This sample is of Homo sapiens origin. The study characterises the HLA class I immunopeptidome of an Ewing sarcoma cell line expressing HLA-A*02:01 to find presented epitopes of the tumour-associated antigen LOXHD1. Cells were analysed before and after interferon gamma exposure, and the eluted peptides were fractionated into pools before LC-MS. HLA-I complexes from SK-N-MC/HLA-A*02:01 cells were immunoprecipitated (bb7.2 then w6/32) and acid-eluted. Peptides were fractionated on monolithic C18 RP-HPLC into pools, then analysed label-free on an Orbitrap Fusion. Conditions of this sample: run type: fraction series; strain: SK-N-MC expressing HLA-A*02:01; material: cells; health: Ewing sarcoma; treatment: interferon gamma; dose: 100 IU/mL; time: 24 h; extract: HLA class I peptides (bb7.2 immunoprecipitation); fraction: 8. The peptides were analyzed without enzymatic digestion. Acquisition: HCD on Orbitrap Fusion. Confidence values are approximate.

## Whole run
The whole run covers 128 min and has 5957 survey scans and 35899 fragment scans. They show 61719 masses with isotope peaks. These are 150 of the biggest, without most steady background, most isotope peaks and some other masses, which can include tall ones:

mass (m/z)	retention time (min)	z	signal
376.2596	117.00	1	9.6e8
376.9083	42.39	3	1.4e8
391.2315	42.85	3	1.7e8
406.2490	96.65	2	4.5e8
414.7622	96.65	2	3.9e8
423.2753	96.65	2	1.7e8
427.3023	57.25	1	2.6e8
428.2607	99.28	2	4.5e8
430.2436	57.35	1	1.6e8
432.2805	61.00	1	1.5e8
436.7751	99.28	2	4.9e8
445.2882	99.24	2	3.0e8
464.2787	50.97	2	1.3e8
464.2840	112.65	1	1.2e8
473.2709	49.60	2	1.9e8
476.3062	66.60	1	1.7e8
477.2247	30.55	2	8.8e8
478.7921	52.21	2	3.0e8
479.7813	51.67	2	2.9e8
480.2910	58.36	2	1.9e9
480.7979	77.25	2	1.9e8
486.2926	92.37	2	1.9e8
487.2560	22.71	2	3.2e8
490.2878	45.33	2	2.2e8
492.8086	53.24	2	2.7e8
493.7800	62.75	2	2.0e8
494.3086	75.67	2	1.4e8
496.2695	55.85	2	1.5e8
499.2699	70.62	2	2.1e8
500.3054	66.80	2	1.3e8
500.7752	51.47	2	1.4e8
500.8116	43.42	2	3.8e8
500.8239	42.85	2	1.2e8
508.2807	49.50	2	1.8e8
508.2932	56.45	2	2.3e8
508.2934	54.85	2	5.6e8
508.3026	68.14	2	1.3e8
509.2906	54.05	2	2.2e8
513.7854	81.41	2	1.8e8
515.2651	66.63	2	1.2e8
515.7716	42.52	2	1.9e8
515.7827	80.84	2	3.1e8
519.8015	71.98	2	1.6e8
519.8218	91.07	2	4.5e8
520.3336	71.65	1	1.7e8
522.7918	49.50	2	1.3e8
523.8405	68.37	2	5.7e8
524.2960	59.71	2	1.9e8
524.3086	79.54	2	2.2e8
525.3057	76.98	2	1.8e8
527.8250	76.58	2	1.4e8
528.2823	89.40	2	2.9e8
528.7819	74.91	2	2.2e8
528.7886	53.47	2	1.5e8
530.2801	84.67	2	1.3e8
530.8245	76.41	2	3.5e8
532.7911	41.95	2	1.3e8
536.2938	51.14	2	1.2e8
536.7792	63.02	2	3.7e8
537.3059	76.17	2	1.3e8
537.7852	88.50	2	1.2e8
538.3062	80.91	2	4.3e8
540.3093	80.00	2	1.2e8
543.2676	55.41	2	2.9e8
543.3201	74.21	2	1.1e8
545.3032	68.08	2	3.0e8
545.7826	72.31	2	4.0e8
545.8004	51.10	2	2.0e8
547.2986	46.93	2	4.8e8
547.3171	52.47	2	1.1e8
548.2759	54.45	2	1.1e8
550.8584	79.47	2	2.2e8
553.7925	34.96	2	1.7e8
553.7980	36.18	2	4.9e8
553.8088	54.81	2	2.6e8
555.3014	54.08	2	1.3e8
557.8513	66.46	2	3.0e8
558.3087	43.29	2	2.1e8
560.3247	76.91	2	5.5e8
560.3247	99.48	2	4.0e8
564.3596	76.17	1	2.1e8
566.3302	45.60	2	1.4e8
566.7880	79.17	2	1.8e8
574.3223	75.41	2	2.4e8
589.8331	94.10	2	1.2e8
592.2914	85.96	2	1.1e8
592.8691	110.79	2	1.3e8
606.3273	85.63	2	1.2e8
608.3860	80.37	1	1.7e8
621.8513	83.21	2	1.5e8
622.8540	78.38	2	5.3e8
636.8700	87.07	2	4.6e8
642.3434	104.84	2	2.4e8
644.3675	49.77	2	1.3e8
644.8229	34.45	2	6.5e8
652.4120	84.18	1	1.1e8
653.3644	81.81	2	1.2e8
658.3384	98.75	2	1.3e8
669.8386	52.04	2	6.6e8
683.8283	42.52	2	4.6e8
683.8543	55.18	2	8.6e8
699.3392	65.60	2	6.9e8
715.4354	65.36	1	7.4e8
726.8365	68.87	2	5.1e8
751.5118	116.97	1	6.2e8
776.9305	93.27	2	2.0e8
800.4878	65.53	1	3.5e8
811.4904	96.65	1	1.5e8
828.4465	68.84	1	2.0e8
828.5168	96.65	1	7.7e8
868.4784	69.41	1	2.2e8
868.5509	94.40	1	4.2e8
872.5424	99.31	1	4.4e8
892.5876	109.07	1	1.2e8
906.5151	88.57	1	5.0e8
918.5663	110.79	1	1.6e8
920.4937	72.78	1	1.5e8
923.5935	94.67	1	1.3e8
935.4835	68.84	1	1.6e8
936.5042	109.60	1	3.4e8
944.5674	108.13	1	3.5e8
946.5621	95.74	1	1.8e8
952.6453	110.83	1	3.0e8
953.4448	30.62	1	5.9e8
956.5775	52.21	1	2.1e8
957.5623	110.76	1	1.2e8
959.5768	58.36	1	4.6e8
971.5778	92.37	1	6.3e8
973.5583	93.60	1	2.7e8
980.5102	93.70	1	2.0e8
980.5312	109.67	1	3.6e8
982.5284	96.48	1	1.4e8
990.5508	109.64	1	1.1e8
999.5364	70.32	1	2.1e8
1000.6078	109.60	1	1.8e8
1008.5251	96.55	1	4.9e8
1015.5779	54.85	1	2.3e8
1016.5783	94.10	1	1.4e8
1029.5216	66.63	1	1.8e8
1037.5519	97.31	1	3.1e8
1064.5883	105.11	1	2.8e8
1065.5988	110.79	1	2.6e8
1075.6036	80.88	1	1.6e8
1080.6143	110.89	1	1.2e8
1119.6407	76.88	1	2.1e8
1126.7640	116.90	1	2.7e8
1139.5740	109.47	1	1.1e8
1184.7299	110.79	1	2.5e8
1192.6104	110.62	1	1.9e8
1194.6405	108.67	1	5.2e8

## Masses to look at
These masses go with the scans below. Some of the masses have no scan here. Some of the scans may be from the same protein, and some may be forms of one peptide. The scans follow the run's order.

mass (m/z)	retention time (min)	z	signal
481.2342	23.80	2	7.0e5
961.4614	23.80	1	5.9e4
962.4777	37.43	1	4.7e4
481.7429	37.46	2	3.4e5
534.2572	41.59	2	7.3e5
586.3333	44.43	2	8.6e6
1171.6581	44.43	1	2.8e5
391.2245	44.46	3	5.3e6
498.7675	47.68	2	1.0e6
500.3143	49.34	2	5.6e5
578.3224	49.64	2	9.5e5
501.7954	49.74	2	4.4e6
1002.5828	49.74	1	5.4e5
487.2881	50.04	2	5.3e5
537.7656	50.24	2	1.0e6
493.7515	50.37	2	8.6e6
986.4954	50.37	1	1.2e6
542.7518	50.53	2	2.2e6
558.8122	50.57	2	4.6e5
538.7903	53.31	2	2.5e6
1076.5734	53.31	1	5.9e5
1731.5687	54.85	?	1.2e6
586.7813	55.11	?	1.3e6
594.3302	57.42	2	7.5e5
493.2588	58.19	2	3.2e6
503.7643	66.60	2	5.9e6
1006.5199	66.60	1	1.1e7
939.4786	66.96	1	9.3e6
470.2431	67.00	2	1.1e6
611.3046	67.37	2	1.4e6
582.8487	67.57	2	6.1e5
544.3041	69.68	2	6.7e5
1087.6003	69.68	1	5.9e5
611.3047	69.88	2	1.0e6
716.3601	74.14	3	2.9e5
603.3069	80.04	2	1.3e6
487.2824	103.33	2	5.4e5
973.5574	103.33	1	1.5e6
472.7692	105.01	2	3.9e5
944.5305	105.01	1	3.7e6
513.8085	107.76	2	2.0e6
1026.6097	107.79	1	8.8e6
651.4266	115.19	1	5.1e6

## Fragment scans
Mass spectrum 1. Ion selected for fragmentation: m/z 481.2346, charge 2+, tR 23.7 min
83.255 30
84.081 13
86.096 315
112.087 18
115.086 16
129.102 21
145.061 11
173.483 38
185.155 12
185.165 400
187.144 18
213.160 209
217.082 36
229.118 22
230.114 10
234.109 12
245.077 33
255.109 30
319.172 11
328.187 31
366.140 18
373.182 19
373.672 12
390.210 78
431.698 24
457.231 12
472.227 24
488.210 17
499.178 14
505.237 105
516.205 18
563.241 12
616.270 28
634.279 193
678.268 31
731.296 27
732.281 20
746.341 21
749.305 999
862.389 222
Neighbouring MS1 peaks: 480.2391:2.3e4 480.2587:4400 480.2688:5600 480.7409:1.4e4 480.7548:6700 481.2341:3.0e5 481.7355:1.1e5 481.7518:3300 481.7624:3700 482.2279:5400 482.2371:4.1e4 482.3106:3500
Hits:
#1 VLDEDRSGA (prob. 0.99)
Identified fragments:
234.109 y3
390.210 y4
505.237 y5
634.279 y6
749.305 y7
862.389 y8
431.698 y8^2
213.160 b2
328.187 b3
457.231 b4
373.182 y4-17
488.210 y5-17
616.270 y6-18
731.296 y7-18
732.281 y7-17
185.165 a2
472.227 prec-18^2
145.061 internal SG
217.082 internal DE-28
229.118 internal LD
245.077 internal DE
516.205 internal DEDR
86.096 immonium L/I
112.087 immonium R-17

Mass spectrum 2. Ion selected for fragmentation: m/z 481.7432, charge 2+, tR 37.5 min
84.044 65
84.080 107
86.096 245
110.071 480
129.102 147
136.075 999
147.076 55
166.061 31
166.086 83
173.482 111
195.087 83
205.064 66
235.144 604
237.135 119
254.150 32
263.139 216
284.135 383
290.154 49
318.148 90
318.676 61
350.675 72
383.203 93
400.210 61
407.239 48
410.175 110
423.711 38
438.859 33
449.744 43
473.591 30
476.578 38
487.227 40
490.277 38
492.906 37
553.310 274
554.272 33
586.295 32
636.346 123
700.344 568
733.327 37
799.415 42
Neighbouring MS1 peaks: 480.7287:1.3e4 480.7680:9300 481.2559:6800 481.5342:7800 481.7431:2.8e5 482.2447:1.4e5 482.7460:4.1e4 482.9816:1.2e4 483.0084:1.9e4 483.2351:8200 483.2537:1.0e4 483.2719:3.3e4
Hits:
#1 YVM[+15.9949]GIVHGA (prob. 0.99)
Identified fragments:
147.076 y2
284.135 y3
383.203 y4
553.310 y6
700.344 y7
350.675 y7^2
799.415 y8
400.210 y8^2
263.139 b2
410.175 b3
636.346 y7-64
318.676 y7-64^2
235.144 a2
449.744 prec-64^2
195.087 internal HG
205.064 internal M[+15.9949]G
237.135 internal VH
318.148 internal M[+15.9949]GI
407.239 internal GIVH
86.096 immonium L/I
110.071 immonium H
136.075 immonium Y

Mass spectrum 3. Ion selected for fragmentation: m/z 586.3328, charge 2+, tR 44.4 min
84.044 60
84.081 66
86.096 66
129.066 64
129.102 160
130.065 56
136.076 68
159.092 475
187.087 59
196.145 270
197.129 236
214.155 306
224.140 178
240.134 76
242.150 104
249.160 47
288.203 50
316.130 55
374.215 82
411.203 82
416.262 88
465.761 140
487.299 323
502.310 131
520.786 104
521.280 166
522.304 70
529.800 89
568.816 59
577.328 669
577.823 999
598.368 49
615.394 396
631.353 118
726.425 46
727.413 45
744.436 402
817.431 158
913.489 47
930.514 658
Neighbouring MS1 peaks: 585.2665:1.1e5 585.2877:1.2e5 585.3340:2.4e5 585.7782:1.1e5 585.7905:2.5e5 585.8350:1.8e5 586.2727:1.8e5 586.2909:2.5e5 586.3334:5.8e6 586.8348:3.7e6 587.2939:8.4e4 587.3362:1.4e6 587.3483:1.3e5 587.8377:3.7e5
Hits:
#1 QLWEKAQRL (prob. 0.99)
Identified fragments:
288.203 y2
416.262 y3
487.299 y4
615.394 y5
744.436 y6
930.514 y7
465.761 y7^2
522.304 y8^2
242.150 b2
520.786 b8^2
598.368 y5-17
726.425 y6-18
727.413 y6-17
913.489 y7-17
224.140 b2-18
411.203 b3-17
214.155 a2
577.328 prec-18^2
577.823 prec-17^2
316.130 internal WE
84.044 immonium E-18
84.081 immonium K-17
86.096 immonium L/I
159.092 immonium W

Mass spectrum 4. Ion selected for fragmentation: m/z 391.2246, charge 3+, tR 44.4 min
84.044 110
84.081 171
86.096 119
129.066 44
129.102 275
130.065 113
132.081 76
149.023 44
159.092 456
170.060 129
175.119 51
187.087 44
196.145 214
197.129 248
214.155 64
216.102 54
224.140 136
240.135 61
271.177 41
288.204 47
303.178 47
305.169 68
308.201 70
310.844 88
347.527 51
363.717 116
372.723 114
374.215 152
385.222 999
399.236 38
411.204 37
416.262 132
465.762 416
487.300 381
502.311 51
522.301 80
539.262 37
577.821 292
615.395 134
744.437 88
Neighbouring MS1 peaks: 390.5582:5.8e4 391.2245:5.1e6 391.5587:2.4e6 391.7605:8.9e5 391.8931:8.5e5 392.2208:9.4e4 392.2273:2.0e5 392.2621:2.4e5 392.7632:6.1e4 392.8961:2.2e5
The same neutral mass as scan 3, in a different charge state and at about the same time. Recurring here: scan 3's y2, y3, y4, y5, y6, y7^2 and y8^2.
Hits:
#1 QLWEKAQRL (prob. 0.99)
Identified fragments:
288.204 y2
416.262 y3
487.300 y4
615.395 y5
308.201 y5^2
744.437 y6
372.723 y6^2
465.762 y7^2
310.844 y7^3
522.301 y8^2
271.177 y2-17
399.236 y3-17
363.717 y6-18^2
224.140 b2-18
411.204 b3-17
539.262 b4-18
214.155 a2
385.222 prec-18^3
84.044 immonium E-18
84.081 immonium K-17
86.096 immonium L/I
159.092 immonium W

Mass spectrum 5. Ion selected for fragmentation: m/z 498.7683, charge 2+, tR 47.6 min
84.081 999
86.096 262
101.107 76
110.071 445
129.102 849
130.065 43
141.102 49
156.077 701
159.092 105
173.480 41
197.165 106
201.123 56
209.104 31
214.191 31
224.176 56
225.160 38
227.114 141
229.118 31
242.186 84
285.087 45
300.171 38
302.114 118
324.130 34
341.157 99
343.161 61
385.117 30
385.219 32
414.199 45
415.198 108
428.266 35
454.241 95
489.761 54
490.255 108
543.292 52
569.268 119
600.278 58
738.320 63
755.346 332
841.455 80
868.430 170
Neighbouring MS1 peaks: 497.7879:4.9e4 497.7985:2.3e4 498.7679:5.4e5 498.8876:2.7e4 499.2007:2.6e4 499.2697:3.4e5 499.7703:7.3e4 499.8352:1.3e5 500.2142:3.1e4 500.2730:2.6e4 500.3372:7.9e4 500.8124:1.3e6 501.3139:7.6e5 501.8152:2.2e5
Hits:
#1 KLWDINAH (prob. 0.99)
Identified fragments:
156.077 y1
227.114 y2
341.157 y3
454.241 y4
569.268 y5
755.346 y6
868.430 y7
242.186 b2
428.266 b3
543.292 b4
841.455 b7
209.104 y2-18
324.130 y3-17
738.320 y6-17
224.176 b2-18
225.160 b2-17
101.107 a1
214.191 a2
489.761 prec-18^2
490.255 prec-17^2
201.123 internal DI-28
229.118 internal DI
300.171 internal LW
302.114 internal WD
343.161 internal DIN
414.199 internal DINA
415.198 internal LWD
84.081 immonium K-17
86.096 immonium L/I
110.071 immonium H
159.092 immonium W

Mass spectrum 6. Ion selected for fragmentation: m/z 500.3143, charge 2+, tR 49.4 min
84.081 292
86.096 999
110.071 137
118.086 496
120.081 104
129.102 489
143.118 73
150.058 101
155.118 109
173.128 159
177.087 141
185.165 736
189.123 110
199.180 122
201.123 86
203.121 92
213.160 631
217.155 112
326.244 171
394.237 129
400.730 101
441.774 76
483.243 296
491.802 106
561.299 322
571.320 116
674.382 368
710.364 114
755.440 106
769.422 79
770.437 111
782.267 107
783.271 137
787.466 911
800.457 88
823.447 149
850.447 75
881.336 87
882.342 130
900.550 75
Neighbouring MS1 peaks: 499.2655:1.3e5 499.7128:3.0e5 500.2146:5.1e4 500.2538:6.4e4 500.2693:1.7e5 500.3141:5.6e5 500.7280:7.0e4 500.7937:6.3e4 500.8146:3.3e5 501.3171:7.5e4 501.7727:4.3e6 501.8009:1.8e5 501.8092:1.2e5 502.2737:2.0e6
Hits:
#1 VLLIKNNSV (prob. 0.99)
Identified fragments:
118.086 y1
561.299 y5
674.382 y6
787.466 y7
394.237 y7^2
900.550 y8
213.160 b2
326.244 b3
441.774 b8^2
770.437 y7-17
185.165 a2
491.802 prec-17^2
84.081 immonium K-17
86.096 immonium L/I

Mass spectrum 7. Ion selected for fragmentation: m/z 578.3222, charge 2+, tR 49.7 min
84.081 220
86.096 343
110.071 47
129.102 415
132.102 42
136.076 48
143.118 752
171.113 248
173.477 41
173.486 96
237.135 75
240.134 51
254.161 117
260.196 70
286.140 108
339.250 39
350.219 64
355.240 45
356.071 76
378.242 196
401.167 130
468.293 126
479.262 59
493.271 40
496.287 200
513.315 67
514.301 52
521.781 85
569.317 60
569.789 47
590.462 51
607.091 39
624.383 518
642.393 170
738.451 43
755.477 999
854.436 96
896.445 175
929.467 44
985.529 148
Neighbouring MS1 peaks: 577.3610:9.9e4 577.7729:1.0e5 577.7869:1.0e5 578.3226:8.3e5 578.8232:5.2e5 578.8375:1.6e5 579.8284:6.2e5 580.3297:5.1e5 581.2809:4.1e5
Hits:
#1 GLDDPRLEKL (prob. 0.99)
Identified fragments:
132.102 y1
260.196 y2
755.477 y6
378.242 y6^2
985.529 y8
493.271 y8^2
171.113 b2
286.140 b3
401.167 b4
896.445 b8
738.451 y6-17
143.118 a2
569.317 prec-18^2
254.161 internal PR
496.287 internal PRLE
624.383 internal PRLEK
84.081 immonium K-17
86.096 immonium L/I

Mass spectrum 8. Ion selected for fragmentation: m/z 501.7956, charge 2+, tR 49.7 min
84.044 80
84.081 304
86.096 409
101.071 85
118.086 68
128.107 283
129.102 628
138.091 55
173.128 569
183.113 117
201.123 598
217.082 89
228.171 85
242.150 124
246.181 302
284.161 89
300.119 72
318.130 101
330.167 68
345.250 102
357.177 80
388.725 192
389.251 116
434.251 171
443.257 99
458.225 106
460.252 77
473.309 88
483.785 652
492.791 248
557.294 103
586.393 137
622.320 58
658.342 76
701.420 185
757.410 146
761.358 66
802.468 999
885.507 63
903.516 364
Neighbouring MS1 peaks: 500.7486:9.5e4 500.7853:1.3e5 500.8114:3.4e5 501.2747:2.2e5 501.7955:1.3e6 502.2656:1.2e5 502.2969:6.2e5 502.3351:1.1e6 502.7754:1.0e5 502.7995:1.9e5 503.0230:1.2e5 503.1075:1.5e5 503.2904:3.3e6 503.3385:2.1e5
Hits:
#1 VTTDIQVKV (prob. 0.99)
Identified fragments:
118.086 y1
246.181 y2
345.250 y3
473.309 y4
586.393 y5
701.420 y6
802.468 y7
903.516 y8
201.123 b2
658.342 b6
757.410 b7
885.507 b8
443.257 b8^2
228.171 y2-18
183.113 b2-18
284.161 b3-18
434.251 b8-18^2
173.128 a2
492.791 prec-18^2
217.082 internal TD
242.150 internal IQ
300.119 internal TTD-18
318.130 internal TTD
330.167 internal TDI
357.177 internal DIQ
458.225 internal TDIQ
84.044 immonium Q-17
84.081 immonium K-17
86.096 immonium L/I
101.071 immonium Q

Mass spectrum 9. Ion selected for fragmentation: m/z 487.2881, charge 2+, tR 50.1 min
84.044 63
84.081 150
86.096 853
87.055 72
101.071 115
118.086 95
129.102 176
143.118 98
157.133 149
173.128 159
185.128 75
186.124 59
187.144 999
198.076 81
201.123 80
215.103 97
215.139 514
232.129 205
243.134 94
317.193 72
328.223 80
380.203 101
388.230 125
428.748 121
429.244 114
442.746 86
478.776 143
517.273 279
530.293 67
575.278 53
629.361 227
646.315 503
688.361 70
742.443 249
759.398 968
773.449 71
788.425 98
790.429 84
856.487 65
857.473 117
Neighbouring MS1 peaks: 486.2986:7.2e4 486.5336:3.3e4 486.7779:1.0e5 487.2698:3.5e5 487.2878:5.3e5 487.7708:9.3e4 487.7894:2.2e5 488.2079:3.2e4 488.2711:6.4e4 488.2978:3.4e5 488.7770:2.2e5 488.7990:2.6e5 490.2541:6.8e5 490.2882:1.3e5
Hits:
#1 SLKSNVLNV (prob. 0.99)
Identified fragments:
118.086 y1
232.129 y2
773.449 y7
201.123 b2
530.293 b5
629.361 b6
742.443 b7
856.487 b8
428.748 b8^2
215.103 y2-17
173.128 a2
478.776 prec-17^2
429.244 internal KSNV
84.081 immonium K-17
86.096 immonium L/I
87.055 immonium N

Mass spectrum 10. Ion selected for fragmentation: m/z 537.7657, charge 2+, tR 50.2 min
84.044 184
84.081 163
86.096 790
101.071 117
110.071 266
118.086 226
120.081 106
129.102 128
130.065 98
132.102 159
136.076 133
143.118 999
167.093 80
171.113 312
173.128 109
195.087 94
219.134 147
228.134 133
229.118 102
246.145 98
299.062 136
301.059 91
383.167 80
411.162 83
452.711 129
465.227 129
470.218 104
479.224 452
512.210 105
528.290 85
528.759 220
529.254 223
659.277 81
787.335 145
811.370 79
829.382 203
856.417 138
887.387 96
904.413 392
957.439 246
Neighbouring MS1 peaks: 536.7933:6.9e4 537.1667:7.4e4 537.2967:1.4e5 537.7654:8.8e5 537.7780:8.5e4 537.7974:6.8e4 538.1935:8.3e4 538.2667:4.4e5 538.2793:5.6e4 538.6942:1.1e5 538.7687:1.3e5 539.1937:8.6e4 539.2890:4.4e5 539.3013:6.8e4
Hits:
#1 GLSEGHTFQV (prob. 0.90)
Identified fragments:
118.086 y1
246.145 y2
904.413 y8
452.711 y8^2
171.113 b2
829.382 b8
957.439 b9
479.224 b9^2
228.134 y2-18
229.118 y2-17
887.387 y8-17
811.370 b8-18
470.218 b9-18^2
143.118 a2
528.759 prec-18^2
529.254 prec-17^2
167.093 internal GH-28
195.087 internal GH
411.162 internal SEGH
84.044 immonium E-18
86.096 immonium L/I
101.071 immonium Q
110.071 immonium H
120.081 immonium F

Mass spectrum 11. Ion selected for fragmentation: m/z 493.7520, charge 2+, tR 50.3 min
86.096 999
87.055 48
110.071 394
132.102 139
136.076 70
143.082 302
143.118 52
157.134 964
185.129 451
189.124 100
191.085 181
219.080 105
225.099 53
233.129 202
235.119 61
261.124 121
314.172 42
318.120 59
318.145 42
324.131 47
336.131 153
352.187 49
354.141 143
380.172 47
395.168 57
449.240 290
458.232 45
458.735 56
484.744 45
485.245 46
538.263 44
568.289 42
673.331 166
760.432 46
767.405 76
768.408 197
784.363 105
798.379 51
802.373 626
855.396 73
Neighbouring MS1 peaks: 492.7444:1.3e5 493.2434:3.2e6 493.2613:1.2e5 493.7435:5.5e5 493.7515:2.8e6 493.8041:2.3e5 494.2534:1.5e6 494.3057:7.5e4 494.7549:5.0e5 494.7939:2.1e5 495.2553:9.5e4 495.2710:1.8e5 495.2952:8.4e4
Hits:
#1 ALESHPYGL (prob. 0.99)
Identified fragments:
132.102 y1
189.124 y2
352.187 y3
449.240 y4
673.331 y6
802.373 y7
458.232 y8^2
185.129 b2
314.172 b3
538.263 b5
798.379 b7
855.396 b8
784.363 y7-18
157.134 a2
484.744 prec-18^2
225.099 internal SH
233.129 internal PY-28
235.119 internal HP
261.124 internal PY
318.145 internal PYG
336.131 internal ESH-18
354.141 internal ESH
86.096 immonium L/I
110.071 immonium H
136.076 immonium Y
485.245 prec-18^2 13C

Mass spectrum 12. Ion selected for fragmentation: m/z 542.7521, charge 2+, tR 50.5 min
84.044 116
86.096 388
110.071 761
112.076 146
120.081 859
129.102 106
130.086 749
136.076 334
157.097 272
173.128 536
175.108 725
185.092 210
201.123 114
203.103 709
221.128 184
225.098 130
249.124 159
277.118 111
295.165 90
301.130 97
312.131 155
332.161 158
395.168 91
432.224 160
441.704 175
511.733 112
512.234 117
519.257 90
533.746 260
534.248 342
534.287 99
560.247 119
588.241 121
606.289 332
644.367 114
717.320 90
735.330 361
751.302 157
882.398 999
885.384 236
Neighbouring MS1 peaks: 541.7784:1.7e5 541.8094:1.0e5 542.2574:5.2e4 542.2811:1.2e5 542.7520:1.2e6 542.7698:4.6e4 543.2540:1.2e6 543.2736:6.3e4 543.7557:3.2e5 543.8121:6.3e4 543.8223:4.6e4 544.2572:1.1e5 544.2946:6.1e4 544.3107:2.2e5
Hits:
#1 TTFESSHYL (prob. 0.99)
Identified fragments:
295.165 y2
432.224 y3
519.257 y4
606.289 y5
735.330 y6
882.398 y7
441.704 y7^2
203.103 b2
717.320 y6-18
185.092 b2-18
332.161 b3-18
175.108 a2
533.746 prec-18^2
221.128 internal TF-28
225.098 internal SH
249.124 internal TF
277.118 internal FE
301.130 internal HY
312.131 internal SSH
84.044 immonium E-18
86.096 immonium L/I
110.071 immonium H
120.081 immonium F
136.076 immonium Y
534.248 prec-18^2 13C

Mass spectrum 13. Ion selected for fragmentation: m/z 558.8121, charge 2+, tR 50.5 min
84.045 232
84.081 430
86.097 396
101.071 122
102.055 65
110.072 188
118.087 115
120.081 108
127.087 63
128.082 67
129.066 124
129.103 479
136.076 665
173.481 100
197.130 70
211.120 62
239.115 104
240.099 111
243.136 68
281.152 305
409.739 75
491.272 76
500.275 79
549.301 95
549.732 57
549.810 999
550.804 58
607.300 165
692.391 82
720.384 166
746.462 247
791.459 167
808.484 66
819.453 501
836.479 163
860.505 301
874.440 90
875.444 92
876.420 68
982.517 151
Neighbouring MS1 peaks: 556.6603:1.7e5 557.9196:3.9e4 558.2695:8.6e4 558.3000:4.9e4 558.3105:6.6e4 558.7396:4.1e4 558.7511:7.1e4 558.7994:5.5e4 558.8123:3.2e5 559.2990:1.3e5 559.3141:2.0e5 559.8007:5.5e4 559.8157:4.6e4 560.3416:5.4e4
Hits:
#1 QQNPRLVYV (prob. 0.99)
Identified fragments:
118.087 y1
281.152 y2
746.462 y6
860.505 y7
836.479 b7
500.275 b8^2
239.115 b2-18
240.099 b2-17
607.300 b5-17
720.384 b6-17
819.453 b7-17
409.739 b7-18^2
982.517 b8-17
491.272 b8-18^2
101.071 a1
808.484 a7
549.810 prec-18^2
84.045 immonium Q-17
86.097 immonium L/I
136.076 immonium Y

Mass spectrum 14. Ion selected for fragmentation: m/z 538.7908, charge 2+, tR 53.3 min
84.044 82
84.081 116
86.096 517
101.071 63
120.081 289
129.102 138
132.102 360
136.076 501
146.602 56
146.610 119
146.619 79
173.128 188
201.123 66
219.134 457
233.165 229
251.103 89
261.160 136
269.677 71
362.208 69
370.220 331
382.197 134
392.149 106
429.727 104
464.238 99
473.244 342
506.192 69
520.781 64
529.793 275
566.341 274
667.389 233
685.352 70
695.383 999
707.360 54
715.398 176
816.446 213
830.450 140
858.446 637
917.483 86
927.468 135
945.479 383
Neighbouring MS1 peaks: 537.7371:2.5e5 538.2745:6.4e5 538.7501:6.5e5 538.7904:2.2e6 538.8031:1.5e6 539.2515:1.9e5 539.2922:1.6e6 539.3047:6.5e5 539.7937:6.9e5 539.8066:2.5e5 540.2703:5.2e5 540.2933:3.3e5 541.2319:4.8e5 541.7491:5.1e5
Hits:
#1 RVNPVEYSI (prob. 0.99)
Identified fragments:
132.102 y1
219.134 y2
382.197 y3
707.360 y6
370.220 b3
566.341 b5
695.383 b6
858.446 b7
429.727 b7^2
945.479 b8
473.244 b8^2
201.123 y2-18
927.468 b8-18
464.238 b8-18^2
667.389 a6
830.450 a7
917.483 a8
251.103 internal YS
84.044 immonium E-18
86.096 immonium L/I
136.076 immonium Y

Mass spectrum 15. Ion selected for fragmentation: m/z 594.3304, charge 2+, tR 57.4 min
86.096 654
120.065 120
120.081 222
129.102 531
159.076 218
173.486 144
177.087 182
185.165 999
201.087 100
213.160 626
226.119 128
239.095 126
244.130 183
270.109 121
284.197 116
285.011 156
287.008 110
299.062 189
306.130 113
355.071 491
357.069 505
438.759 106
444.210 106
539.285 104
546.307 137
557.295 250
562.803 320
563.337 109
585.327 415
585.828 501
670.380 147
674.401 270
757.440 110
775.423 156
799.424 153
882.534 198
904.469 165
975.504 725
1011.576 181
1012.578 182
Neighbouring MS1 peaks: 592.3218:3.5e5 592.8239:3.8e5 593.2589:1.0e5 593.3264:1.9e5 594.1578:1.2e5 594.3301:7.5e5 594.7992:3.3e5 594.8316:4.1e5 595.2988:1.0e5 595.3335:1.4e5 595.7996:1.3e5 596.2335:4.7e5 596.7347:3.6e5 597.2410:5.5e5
Hits:
#1 VLAEDKILEGT (prob. 0.99)
Identified fragments:
120.065 y1
177.087 y2
306.130 y3
775.423 y7
904.469 y8
975.504 y9
213.160 b2
284.197 b3
882.534 b8
1011.576 b9
159.076 y2-18
185.165 a2
585.327 prec-18^2
201.087 internal AE
244.130 internal DK
444.210 internal AEDK
86.096 immonium L/I
585.828 prec-18^2 13C
1012.578 b9 13C

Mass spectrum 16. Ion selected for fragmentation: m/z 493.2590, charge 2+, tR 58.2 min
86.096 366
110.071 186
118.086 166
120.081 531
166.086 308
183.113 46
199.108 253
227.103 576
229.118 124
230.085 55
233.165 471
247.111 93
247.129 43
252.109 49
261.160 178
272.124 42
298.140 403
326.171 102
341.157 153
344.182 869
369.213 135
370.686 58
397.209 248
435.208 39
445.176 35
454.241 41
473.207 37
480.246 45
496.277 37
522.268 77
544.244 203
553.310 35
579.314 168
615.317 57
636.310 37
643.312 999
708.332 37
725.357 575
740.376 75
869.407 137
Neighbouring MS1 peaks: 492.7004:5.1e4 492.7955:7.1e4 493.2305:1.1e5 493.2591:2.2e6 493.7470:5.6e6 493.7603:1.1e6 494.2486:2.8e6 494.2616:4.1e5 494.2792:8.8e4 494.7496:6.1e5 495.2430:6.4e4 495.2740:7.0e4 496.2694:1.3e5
Hits:
#1 FIGDVIHNA (prob. 0.99)
Identified fragments:
341.157 y3
454.241 y4
553.310 y5
725.357 y7
261.160 b2
708.332 y7-17
233.165 a2
272.124 internal GDV
86.096 immonium L/I
110.071 immonium H
120.081 immonium F

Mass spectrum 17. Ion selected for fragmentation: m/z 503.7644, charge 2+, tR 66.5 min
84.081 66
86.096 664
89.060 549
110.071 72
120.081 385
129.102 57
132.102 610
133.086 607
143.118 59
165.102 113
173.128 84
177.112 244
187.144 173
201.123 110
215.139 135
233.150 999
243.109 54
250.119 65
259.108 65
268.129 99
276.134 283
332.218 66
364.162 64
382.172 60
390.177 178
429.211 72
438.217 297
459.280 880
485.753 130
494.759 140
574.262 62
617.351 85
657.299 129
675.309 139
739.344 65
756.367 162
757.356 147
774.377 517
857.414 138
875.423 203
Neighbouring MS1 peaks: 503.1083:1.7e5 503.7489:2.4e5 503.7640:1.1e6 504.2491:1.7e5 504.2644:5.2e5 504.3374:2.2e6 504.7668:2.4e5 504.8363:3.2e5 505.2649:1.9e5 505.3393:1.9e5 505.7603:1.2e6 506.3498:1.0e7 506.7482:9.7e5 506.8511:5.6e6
Hits:
#1 FQNPSTVTL (prob. 0.99)
Identified fragments:
132.102 y1
233.150 y2
332.218 y3
617.351 y6
276.134 b2
390.177 b3
574.262 b5
675.309 b6
774.377 b7
875.423 b8
215.139 y2-18
259.108 b2-17
657.299 b6-18
756.367 b7-18
757.356 b7-17
857.414 b8-18
494.759 prec-18^2
173.128 internal TV-28
201.123 internal TV
243.109 internal QN
86.096 immonium L/I
120.081 immonium F

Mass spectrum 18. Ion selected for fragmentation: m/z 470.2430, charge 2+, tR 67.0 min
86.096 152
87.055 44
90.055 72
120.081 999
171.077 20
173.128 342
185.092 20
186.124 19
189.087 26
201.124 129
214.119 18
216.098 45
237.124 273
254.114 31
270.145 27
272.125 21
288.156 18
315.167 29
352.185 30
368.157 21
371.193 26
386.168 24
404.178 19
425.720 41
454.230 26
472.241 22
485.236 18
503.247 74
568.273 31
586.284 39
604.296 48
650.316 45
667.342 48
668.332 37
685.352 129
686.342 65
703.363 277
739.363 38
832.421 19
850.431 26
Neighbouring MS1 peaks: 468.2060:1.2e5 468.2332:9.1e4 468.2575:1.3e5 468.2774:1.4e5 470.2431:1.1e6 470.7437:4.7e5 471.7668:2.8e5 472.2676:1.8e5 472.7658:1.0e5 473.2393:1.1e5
Hits:
#1 SLSTTNVFA (prob. 0.99)
Identified fragments:
90.055 y1
237.124 y2
739.363 y7
201.124 b2
288.156 b3
604.296 b6
703.363 b7
850.431 b8
270.145 b3-18
371.193 b4-18
472.241 b5-18
586.284 b6-18
685.352 b7-18
686.342 b7-17
832.421 b8-18
173.128 a2
171.077 internal ST-18
186.124 internal NV-28
189.087 internal ST
214.119 internal NV
216.098 internal TN
315.167 internal TNV
404.178 internal STTN
86.096 immonium L/I
87.055 immonium N
120.081 immonium F

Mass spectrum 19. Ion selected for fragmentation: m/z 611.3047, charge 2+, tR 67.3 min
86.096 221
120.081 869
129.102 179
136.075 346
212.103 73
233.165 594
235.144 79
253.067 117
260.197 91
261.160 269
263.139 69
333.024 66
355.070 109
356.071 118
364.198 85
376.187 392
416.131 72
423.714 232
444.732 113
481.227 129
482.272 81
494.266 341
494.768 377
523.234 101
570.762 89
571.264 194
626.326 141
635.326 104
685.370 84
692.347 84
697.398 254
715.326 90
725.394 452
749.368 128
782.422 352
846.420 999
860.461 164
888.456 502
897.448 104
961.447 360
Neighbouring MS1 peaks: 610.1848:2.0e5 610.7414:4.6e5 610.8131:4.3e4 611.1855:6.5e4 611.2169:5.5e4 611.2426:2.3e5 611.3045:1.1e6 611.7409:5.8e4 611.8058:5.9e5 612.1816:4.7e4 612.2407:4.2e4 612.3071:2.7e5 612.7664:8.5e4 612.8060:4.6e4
Hits:
#1 FLDPGGPMM[+15.9949]KL (prob. 0.60)
#2 FLDPGGPM[+15.9949]MKL (prob. 0.40)
Localization is not certain.
Identified fragments, taking the likeliest candidate:
260.197 y2
635.326 y5
692.347 y6
749.368 y7
846.420 y8
423.714 y8^2
961.447 y9
481.227 y9^2
261.160 b2
376.187 b3
685.370 y7-64
782.422 y8-64
897.448 y9-64
233.165 a2
212.103 internal PGG
86.096 immonium L/I
120.081 immonium F

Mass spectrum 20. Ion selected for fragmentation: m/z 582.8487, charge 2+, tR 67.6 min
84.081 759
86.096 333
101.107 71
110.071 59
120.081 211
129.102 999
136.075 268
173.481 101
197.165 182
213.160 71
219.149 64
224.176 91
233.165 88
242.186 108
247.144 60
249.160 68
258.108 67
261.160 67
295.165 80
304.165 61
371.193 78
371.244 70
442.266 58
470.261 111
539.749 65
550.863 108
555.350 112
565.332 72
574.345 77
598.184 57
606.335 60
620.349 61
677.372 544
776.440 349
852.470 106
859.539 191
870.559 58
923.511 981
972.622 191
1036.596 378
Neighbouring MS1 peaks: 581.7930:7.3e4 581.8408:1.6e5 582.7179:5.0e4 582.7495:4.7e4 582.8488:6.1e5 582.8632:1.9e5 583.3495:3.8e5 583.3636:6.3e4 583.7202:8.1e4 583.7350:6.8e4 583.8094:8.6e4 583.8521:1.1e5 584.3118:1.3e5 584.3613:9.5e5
Hits:
#1 KLFVGFLNRA (prob. 0.99)
Identified fragments:
620.349 y5
677.372 y6
776.440 y7
923.511 y8
1036.596 y9
242.186 b2
224.176 b2-18
371.244 b3-18
101.107 a1
219.149 internal FV-28
233.165 internal LF-28
247.144 internal FV
261.160 internal LF
304.165 internal FVG
84.081 immonium K-17
86.096 immonium L/I
120.081 immonium F

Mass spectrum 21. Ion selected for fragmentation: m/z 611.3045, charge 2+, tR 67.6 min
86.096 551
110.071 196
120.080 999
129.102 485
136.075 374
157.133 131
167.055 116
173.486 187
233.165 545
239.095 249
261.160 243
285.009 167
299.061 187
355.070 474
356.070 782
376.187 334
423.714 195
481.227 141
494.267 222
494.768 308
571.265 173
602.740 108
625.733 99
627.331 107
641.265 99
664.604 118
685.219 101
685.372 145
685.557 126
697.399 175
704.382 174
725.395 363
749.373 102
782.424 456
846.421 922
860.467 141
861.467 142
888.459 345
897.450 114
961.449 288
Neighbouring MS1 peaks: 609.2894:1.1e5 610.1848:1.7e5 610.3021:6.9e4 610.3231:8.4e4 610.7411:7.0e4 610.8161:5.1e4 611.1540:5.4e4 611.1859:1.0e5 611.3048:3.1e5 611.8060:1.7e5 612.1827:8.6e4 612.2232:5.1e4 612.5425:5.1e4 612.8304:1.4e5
Hits:
#1 FLDPGGPMM[+15.9949]KL (prob. 0.55)
#2 FLDPGGPM[+15.9949]MKL (prob. 0.35)
Localization is not certain.
Identified fragments, taking the likeliest candidate:
749.373 y7
846.421 y8
423.714 y8^2
961.449 y9
481.227 y9^2
261.160 b2
376.187 b3
685.372 y7-64
782.424 y8-64
897.450 y9-64
233.165 a2
86.096 immonium L/I
120.080 immonium F

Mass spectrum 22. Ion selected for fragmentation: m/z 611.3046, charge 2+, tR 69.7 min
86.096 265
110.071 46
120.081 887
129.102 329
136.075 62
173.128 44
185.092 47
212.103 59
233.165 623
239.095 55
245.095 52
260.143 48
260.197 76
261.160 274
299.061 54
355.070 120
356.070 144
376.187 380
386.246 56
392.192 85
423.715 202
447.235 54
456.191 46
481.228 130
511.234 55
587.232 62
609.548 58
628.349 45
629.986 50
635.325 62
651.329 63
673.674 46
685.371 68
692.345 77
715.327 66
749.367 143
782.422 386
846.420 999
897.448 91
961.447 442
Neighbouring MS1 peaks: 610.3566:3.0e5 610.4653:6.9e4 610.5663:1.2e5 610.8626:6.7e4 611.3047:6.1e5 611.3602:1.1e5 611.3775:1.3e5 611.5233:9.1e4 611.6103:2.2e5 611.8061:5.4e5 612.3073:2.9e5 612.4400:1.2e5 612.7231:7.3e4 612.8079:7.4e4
Hits:
#1 FLDPGGPMM[+15.9949]KL (prob. 0.55)
#2 FLDPGGPM[+15.9949]MKL (prob. 0.40)
Localization is not certain.
Identified fragments, taking the likeliest candidate:
260.197 y2
635.325 y5
692.345 y6
749.367 y7
846.420 y8
423.715 y8^2
961.447 y9
481.228 y9^2
261.160 b2
376.187 b3
628.349 y6-64
685.371 y7-64
782.422 y8-64
897.448 y9-64
233.165 a2
212.103 internal PGG
587.232 internal PGGPMM[+15.9949]
86.096 immonium L/I
120.081 immonium F

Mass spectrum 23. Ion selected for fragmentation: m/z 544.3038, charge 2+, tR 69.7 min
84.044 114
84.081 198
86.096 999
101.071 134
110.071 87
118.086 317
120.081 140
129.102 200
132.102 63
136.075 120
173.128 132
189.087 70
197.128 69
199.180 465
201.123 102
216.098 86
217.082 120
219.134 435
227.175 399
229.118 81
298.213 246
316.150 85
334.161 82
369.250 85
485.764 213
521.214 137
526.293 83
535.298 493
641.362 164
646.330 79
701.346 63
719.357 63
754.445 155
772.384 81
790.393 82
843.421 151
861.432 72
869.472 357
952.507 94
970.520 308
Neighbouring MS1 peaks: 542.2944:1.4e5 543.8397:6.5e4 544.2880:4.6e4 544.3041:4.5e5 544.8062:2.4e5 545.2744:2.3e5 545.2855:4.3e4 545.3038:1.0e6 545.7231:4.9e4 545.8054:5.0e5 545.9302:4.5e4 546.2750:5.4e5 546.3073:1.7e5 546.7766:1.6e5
Hits:
#1 LLAAGSQLDTV (prob. 0.99)
Identified fragments:
118.086 y1
219.134 y2
334.161 y3
719.357 y7
790.393 y8
861.432 y9
227.175 b2
298.213 b3
369.250 b4
641.362 b7
754.445 b8
869.472 b9
970.520 b10
201.123 y2-18
316.150 y3-18
701.346 y7-18
772.384 y8-18
843.421 y9-18
952.507 b10-18
199.180 a2
535.298 prec-18^2
189.087 internal DT-28
216.098 internal SQ
217.082 internal DT
229.118 internal LD
84.044 immonium Q-17
86.096 immonium L/I
101.071 immonium Q

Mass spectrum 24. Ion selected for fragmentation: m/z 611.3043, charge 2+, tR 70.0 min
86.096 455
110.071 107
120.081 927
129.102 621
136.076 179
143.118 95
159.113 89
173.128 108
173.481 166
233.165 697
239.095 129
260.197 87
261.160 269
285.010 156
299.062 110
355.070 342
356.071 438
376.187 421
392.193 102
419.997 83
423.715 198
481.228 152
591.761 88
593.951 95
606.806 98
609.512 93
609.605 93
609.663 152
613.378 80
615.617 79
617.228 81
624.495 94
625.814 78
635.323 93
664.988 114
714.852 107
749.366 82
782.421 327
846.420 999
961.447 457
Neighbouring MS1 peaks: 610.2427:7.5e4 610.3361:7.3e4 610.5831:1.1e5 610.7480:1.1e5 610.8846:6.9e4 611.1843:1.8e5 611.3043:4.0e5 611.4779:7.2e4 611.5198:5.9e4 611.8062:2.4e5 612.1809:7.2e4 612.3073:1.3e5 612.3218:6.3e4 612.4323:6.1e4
Hits:
#1 FLDPGGPMM[+15.9949]KL (prob. 0.60)
#2 FLDPGGPM[+15.9949]MKL (prob. 0.40)
Localization is not certain.
Identified fragments, taking the likeliest candidate:
260.197 y2
635.323 y5
749.366 y7
846.420 y8
423.715 y8^2
961.447 y9
481.228 y9^2
261.160 b2
376.187 b3
782.421 y8-64
233.165 a2
86.096 immonium L/I
120.081 immonium F

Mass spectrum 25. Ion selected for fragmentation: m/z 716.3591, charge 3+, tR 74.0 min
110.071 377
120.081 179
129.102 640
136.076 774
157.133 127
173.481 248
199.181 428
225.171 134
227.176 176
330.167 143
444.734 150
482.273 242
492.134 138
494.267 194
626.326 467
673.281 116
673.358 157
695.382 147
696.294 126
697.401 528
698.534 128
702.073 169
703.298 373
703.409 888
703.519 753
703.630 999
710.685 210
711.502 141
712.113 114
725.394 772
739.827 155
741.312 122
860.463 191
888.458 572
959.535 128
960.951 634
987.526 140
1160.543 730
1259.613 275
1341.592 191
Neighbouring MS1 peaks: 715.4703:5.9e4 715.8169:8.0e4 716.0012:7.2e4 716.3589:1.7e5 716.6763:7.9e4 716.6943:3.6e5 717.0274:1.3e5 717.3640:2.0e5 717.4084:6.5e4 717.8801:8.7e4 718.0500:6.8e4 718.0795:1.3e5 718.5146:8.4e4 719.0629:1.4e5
Hits: unidentified

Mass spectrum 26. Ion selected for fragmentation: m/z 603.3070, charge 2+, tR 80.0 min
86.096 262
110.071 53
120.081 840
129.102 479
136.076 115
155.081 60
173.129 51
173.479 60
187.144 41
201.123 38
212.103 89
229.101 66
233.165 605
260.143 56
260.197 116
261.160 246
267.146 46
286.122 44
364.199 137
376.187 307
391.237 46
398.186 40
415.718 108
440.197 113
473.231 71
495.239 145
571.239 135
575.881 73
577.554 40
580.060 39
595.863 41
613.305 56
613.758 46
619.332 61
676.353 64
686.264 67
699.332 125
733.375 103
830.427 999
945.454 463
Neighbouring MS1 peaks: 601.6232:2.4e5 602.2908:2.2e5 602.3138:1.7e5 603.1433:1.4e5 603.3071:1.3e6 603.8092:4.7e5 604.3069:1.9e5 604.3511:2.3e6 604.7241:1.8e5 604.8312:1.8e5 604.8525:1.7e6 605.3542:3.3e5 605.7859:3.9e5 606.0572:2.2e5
Hits:
#1 FLDPGGPMMKL (prob. 0.99)
Identified fragments:
260.197 y2
391.237 y3
619.332 y5
676.353 y6
733.375 y7
830.427 y8
415.718 y8^2
945.454 y9
261.160 b2
376.187 b3
233.165 a2
155.081 internal PG
212.103 internal PGG
229.101 internal PM
260.143 internal MK
286.122 internal GPM
440.197 internal PGGPM
571.239 internal PGGPMM
86.096 immonium L/I
120.081 immonium F

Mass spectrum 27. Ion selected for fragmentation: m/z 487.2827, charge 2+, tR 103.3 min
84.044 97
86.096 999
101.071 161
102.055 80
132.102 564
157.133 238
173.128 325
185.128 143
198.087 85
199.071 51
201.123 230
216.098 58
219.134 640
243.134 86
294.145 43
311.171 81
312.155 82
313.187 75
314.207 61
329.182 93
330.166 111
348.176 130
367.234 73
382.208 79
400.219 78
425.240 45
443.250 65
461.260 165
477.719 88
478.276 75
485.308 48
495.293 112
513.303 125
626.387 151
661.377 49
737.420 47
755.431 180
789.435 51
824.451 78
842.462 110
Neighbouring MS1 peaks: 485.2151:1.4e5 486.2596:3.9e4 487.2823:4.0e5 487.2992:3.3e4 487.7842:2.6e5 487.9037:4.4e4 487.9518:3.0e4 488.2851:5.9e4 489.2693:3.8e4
Hits:
#1 ALQSLLESL (prob. 0.99)
Identified fragments:
132.102 y1
219.134 y2
348.176 y3
461.260 y4
661.377 y6
789.435 y7
185.128 b2
313.187 b3
400.219 b4
513.303 b5
626.387 b6
755.431 b7
842.462 b8
201.123 y2-18
330.166 y3-18
443.250 y4-18
382.208 b4-18
495.293 b5-18
737.420 b7-18
824.451 b8-18
157.133 a2
485.308 a5
478.276 prec-18^2
198.087 internal QS-18
216.098 internal QS
243.134 internal LE
311.171 internal LQS-18
314.207 internal SLL
329.182 internal LQS
84.044 immonium E-18
86.096 immonium L/I
101.071 immonium Q
102.055 immonium E

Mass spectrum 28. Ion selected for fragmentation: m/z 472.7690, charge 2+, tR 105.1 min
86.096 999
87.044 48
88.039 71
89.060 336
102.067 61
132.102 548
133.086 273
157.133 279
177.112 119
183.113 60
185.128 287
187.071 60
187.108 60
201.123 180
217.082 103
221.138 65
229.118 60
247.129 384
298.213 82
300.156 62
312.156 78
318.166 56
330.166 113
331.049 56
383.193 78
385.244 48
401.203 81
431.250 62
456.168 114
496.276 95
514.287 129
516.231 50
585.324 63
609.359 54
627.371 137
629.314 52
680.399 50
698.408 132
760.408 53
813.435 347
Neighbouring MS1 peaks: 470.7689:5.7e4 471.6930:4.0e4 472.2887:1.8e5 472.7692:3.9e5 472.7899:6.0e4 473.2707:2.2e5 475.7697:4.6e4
Hits:
#1 ALLSELADL (prob. 0.99)
Identified fragments:
132.102 y1
247.129 y2
318.166 y3
431.250 y4
760.408 y7
185.128 b2
298.213 b3
385.244 b4
514.287 b5
627.371 b6
698.408 b7
813.435 b8
229.118 y2-18
300.156 y3-18
629.314 y6-18
496.276 b5-18
609.359 b6-18
680.399 b7-18
157.133 a2
183.113 internal LS-18
187.071 internal AD
201.123 internal LS
217.082 internal SE
312.156 internal LSE-18
330.166 internal LSE
401.203 internal SELA
86.096 immonium L/I
88.039 immonium D

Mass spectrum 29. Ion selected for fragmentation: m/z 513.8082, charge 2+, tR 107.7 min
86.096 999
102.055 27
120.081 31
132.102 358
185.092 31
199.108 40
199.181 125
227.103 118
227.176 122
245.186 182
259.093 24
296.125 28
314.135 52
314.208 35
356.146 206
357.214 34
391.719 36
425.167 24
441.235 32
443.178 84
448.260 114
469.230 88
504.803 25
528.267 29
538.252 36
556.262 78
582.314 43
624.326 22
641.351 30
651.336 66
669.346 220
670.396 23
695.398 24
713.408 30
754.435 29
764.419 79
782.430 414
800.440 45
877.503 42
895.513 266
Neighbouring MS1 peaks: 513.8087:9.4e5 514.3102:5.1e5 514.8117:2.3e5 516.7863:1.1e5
Hits:
#1 SPEELLILL (prob. 0.90)
Identified fragments:
132.102 y1
245.186 y2
185.092 b2
314.135 b3
443.178 b4
556.262 b5
669.346 b6
782.430 b7
895.513 b8
227.176 y2-18
296.125 b3-18
425.167 b4-18
538.252 b5-18
651.336 b6-18
764.419 b7-18
877.503 b8-18
528.267 a5
641.351 a6
754.435 a7
504.803 prec-18^2
199.108 internal PE-28
227.103 internal PE
259.093 internal EE
356.146 internal PEE
469.230 internal PEEL
582.314 internal PEELL
695.398 internal PEELLI
86.096 immonium L/I
102.055 immonium E

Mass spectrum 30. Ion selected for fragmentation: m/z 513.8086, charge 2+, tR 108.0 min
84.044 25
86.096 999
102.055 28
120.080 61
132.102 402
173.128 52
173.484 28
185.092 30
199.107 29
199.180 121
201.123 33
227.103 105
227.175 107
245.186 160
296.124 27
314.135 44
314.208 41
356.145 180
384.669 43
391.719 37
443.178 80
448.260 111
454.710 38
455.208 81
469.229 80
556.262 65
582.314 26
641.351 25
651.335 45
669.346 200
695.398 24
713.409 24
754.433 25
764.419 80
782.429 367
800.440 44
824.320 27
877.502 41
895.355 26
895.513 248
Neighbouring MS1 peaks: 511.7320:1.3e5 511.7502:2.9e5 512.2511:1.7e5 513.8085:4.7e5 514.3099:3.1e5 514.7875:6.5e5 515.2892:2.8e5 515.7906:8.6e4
Same precursor as scan 29 and at about the same time. Recurring here: that scan's b3, b4, b5, b6, b7, b8, y1 and y2.
Hits:
#1 SPEELLILL (prob. 0.90)
Identified fragments:
132.102 y1
245.186 y2
185.092 b2
314.135 b3
443.178 b4
556.262 b5
669.346 b6
782.429 b7
895.513 b8
227.175 y2-18
296.124 b3-18
651.335 b6-18
764.419 b7-18
877.502 b8-18
641.351 a6
754.433 a7
199.107 internal PE-28
227.103 internal PE
356.145 internal PEE
469.229 internal PEEL
582.314 internal PEELL
695.398 internal PEELLI
84.044 immonium E-18
86.096 immonium L/I
102.055 immonium E

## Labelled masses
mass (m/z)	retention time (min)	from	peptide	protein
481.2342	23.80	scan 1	VLDEDRSGA	SUPT5H
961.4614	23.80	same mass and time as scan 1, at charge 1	VLDEDRSGA	SUPT5H
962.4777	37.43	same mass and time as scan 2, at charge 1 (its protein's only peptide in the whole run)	YVM[+15.9949]GIVHGA	RSBN1L (rests on one peptide)
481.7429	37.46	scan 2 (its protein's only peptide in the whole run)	YVM[+15.9949]GIVHGA	RSBN1L (rests on one peptide)
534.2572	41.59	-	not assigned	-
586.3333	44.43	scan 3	QLWEKAQRL	LRPAP1
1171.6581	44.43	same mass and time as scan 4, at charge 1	QLWEKAQRL	LRPAP1
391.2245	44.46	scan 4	QLWEKAQRL	LRPAP1
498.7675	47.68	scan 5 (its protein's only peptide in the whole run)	KLWDINAH	PCGF3 (rests on one peptide)
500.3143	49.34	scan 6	VLLIKNNSV	SMC6
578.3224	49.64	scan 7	GLDDPRLEKL	LRPAP1
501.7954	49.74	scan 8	VTTDIQVKV	SUPT5H
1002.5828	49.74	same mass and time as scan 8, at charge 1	VTTDIQVKV	SUPT5H
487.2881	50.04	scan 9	SLKSNVLNV	KIF18A
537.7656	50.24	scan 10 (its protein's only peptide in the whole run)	GLSEGHTFQV	FLNC (rests on one peptide)
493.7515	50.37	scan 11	ALESHPYGL	NR4A3
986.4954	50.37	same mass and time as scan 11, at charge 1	ALESHPYGL	NR4A3
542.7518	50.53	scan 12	TTFESSHYL	DDB1
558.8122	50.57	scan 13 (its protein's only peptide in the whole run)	QQNPRLVYV	PDXK (rests on one peptide)
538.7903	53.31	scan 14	RVNPVEYSI	SMPD4
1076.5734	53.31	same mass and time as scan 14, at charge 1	RVNPVEYSI	SMPD4
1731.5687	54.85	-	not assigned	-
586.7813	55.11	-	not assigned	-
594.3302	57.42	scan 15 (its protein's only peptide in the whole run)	VLAEDKILEGT	MRPS22 (rests on one peptide)
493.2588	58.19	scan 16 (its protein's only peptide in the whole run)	FIGDVIHNA	B3GNT2 (rests on one peptide)
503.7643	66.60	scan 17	FQNPSTVTL	KIF18A
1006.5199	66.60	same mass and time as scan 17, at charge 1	FQNPSTVTL	KIF18A
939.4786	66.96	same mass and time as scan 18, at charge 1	SLSTTNVFA	DDB1
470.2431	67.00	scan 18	SLSTTNVFA	DDB1
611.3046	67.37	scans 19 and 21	FLDPGGPMM[+15.9949]KL (site uncertain)	SMPD4
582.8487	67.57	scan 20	KLFVGFLNRA	SMPD4
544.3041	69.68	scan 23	LLAAGSQLDTV	UBR4
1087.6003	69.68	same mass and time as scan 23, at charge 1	LLAAGSQLDTV	UBR4
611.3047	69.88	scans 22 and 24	FLDPGGPMM[+15.9949]KL (site uncertain)	SMPD4
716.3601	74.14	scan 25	not assigned	-
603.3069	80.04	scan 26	FLDPGGPMMKL	SMPD4
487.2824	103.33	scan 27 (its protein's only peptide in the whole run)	ALQSLLESL	CYRIA (rests on one peptide)
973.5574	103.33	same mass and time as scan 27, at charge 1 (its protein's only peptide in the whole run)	ALQSLLESL	CYRIA (rests on one peptide)
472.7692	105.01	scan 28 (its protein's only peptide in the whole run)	ALLSELADL	BAHCC1 (rests on one peptide)
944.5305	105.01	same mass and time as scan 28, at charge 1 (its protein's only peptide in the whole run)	ALLSELADL	BAHCC1 (rests on one peptide)
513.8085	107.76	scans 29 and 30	SPEELLILL	-
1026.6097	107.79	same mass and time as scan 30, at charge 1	SPEELLILL	-
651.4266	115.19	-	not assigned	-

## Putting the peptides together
- Scans 1 and 8: 2 peptides of Transcription elongation factor SPT5 (SUPT5H, O00267). These scans cover residues 114-122 and 980-988 of its 1087 residues.
- Scans 3, 4 and 7: 2 peptides of Alpha-2-macroglobulin receptor-associated protein (LRPAP1, P30533). These scans cover residues 61-69 and 145-154 of its 357 residues.
- Scans 9 and 17: 2 peptides of Kinesin-like protein KIF18A (KIF18A, Q8NI77). These scans cover residues 358-366 and 714-722 of its 898 residues.
- Scans 12 and 18: 2 peptides of DNA damage-binding protein 1 (DDB1, Q16531). These scans cover residues 594-602 and 643-651 of its 1140 residues.
- Scans 14, 19, 20, 21, 22, 24 and 26: 3 peptides of Sphingomyelin phosphodiesterase 4 (SMPD4, Q9NXE4). These scans cover residues 113-121, 125-135 and 482-491 of its 866 residues.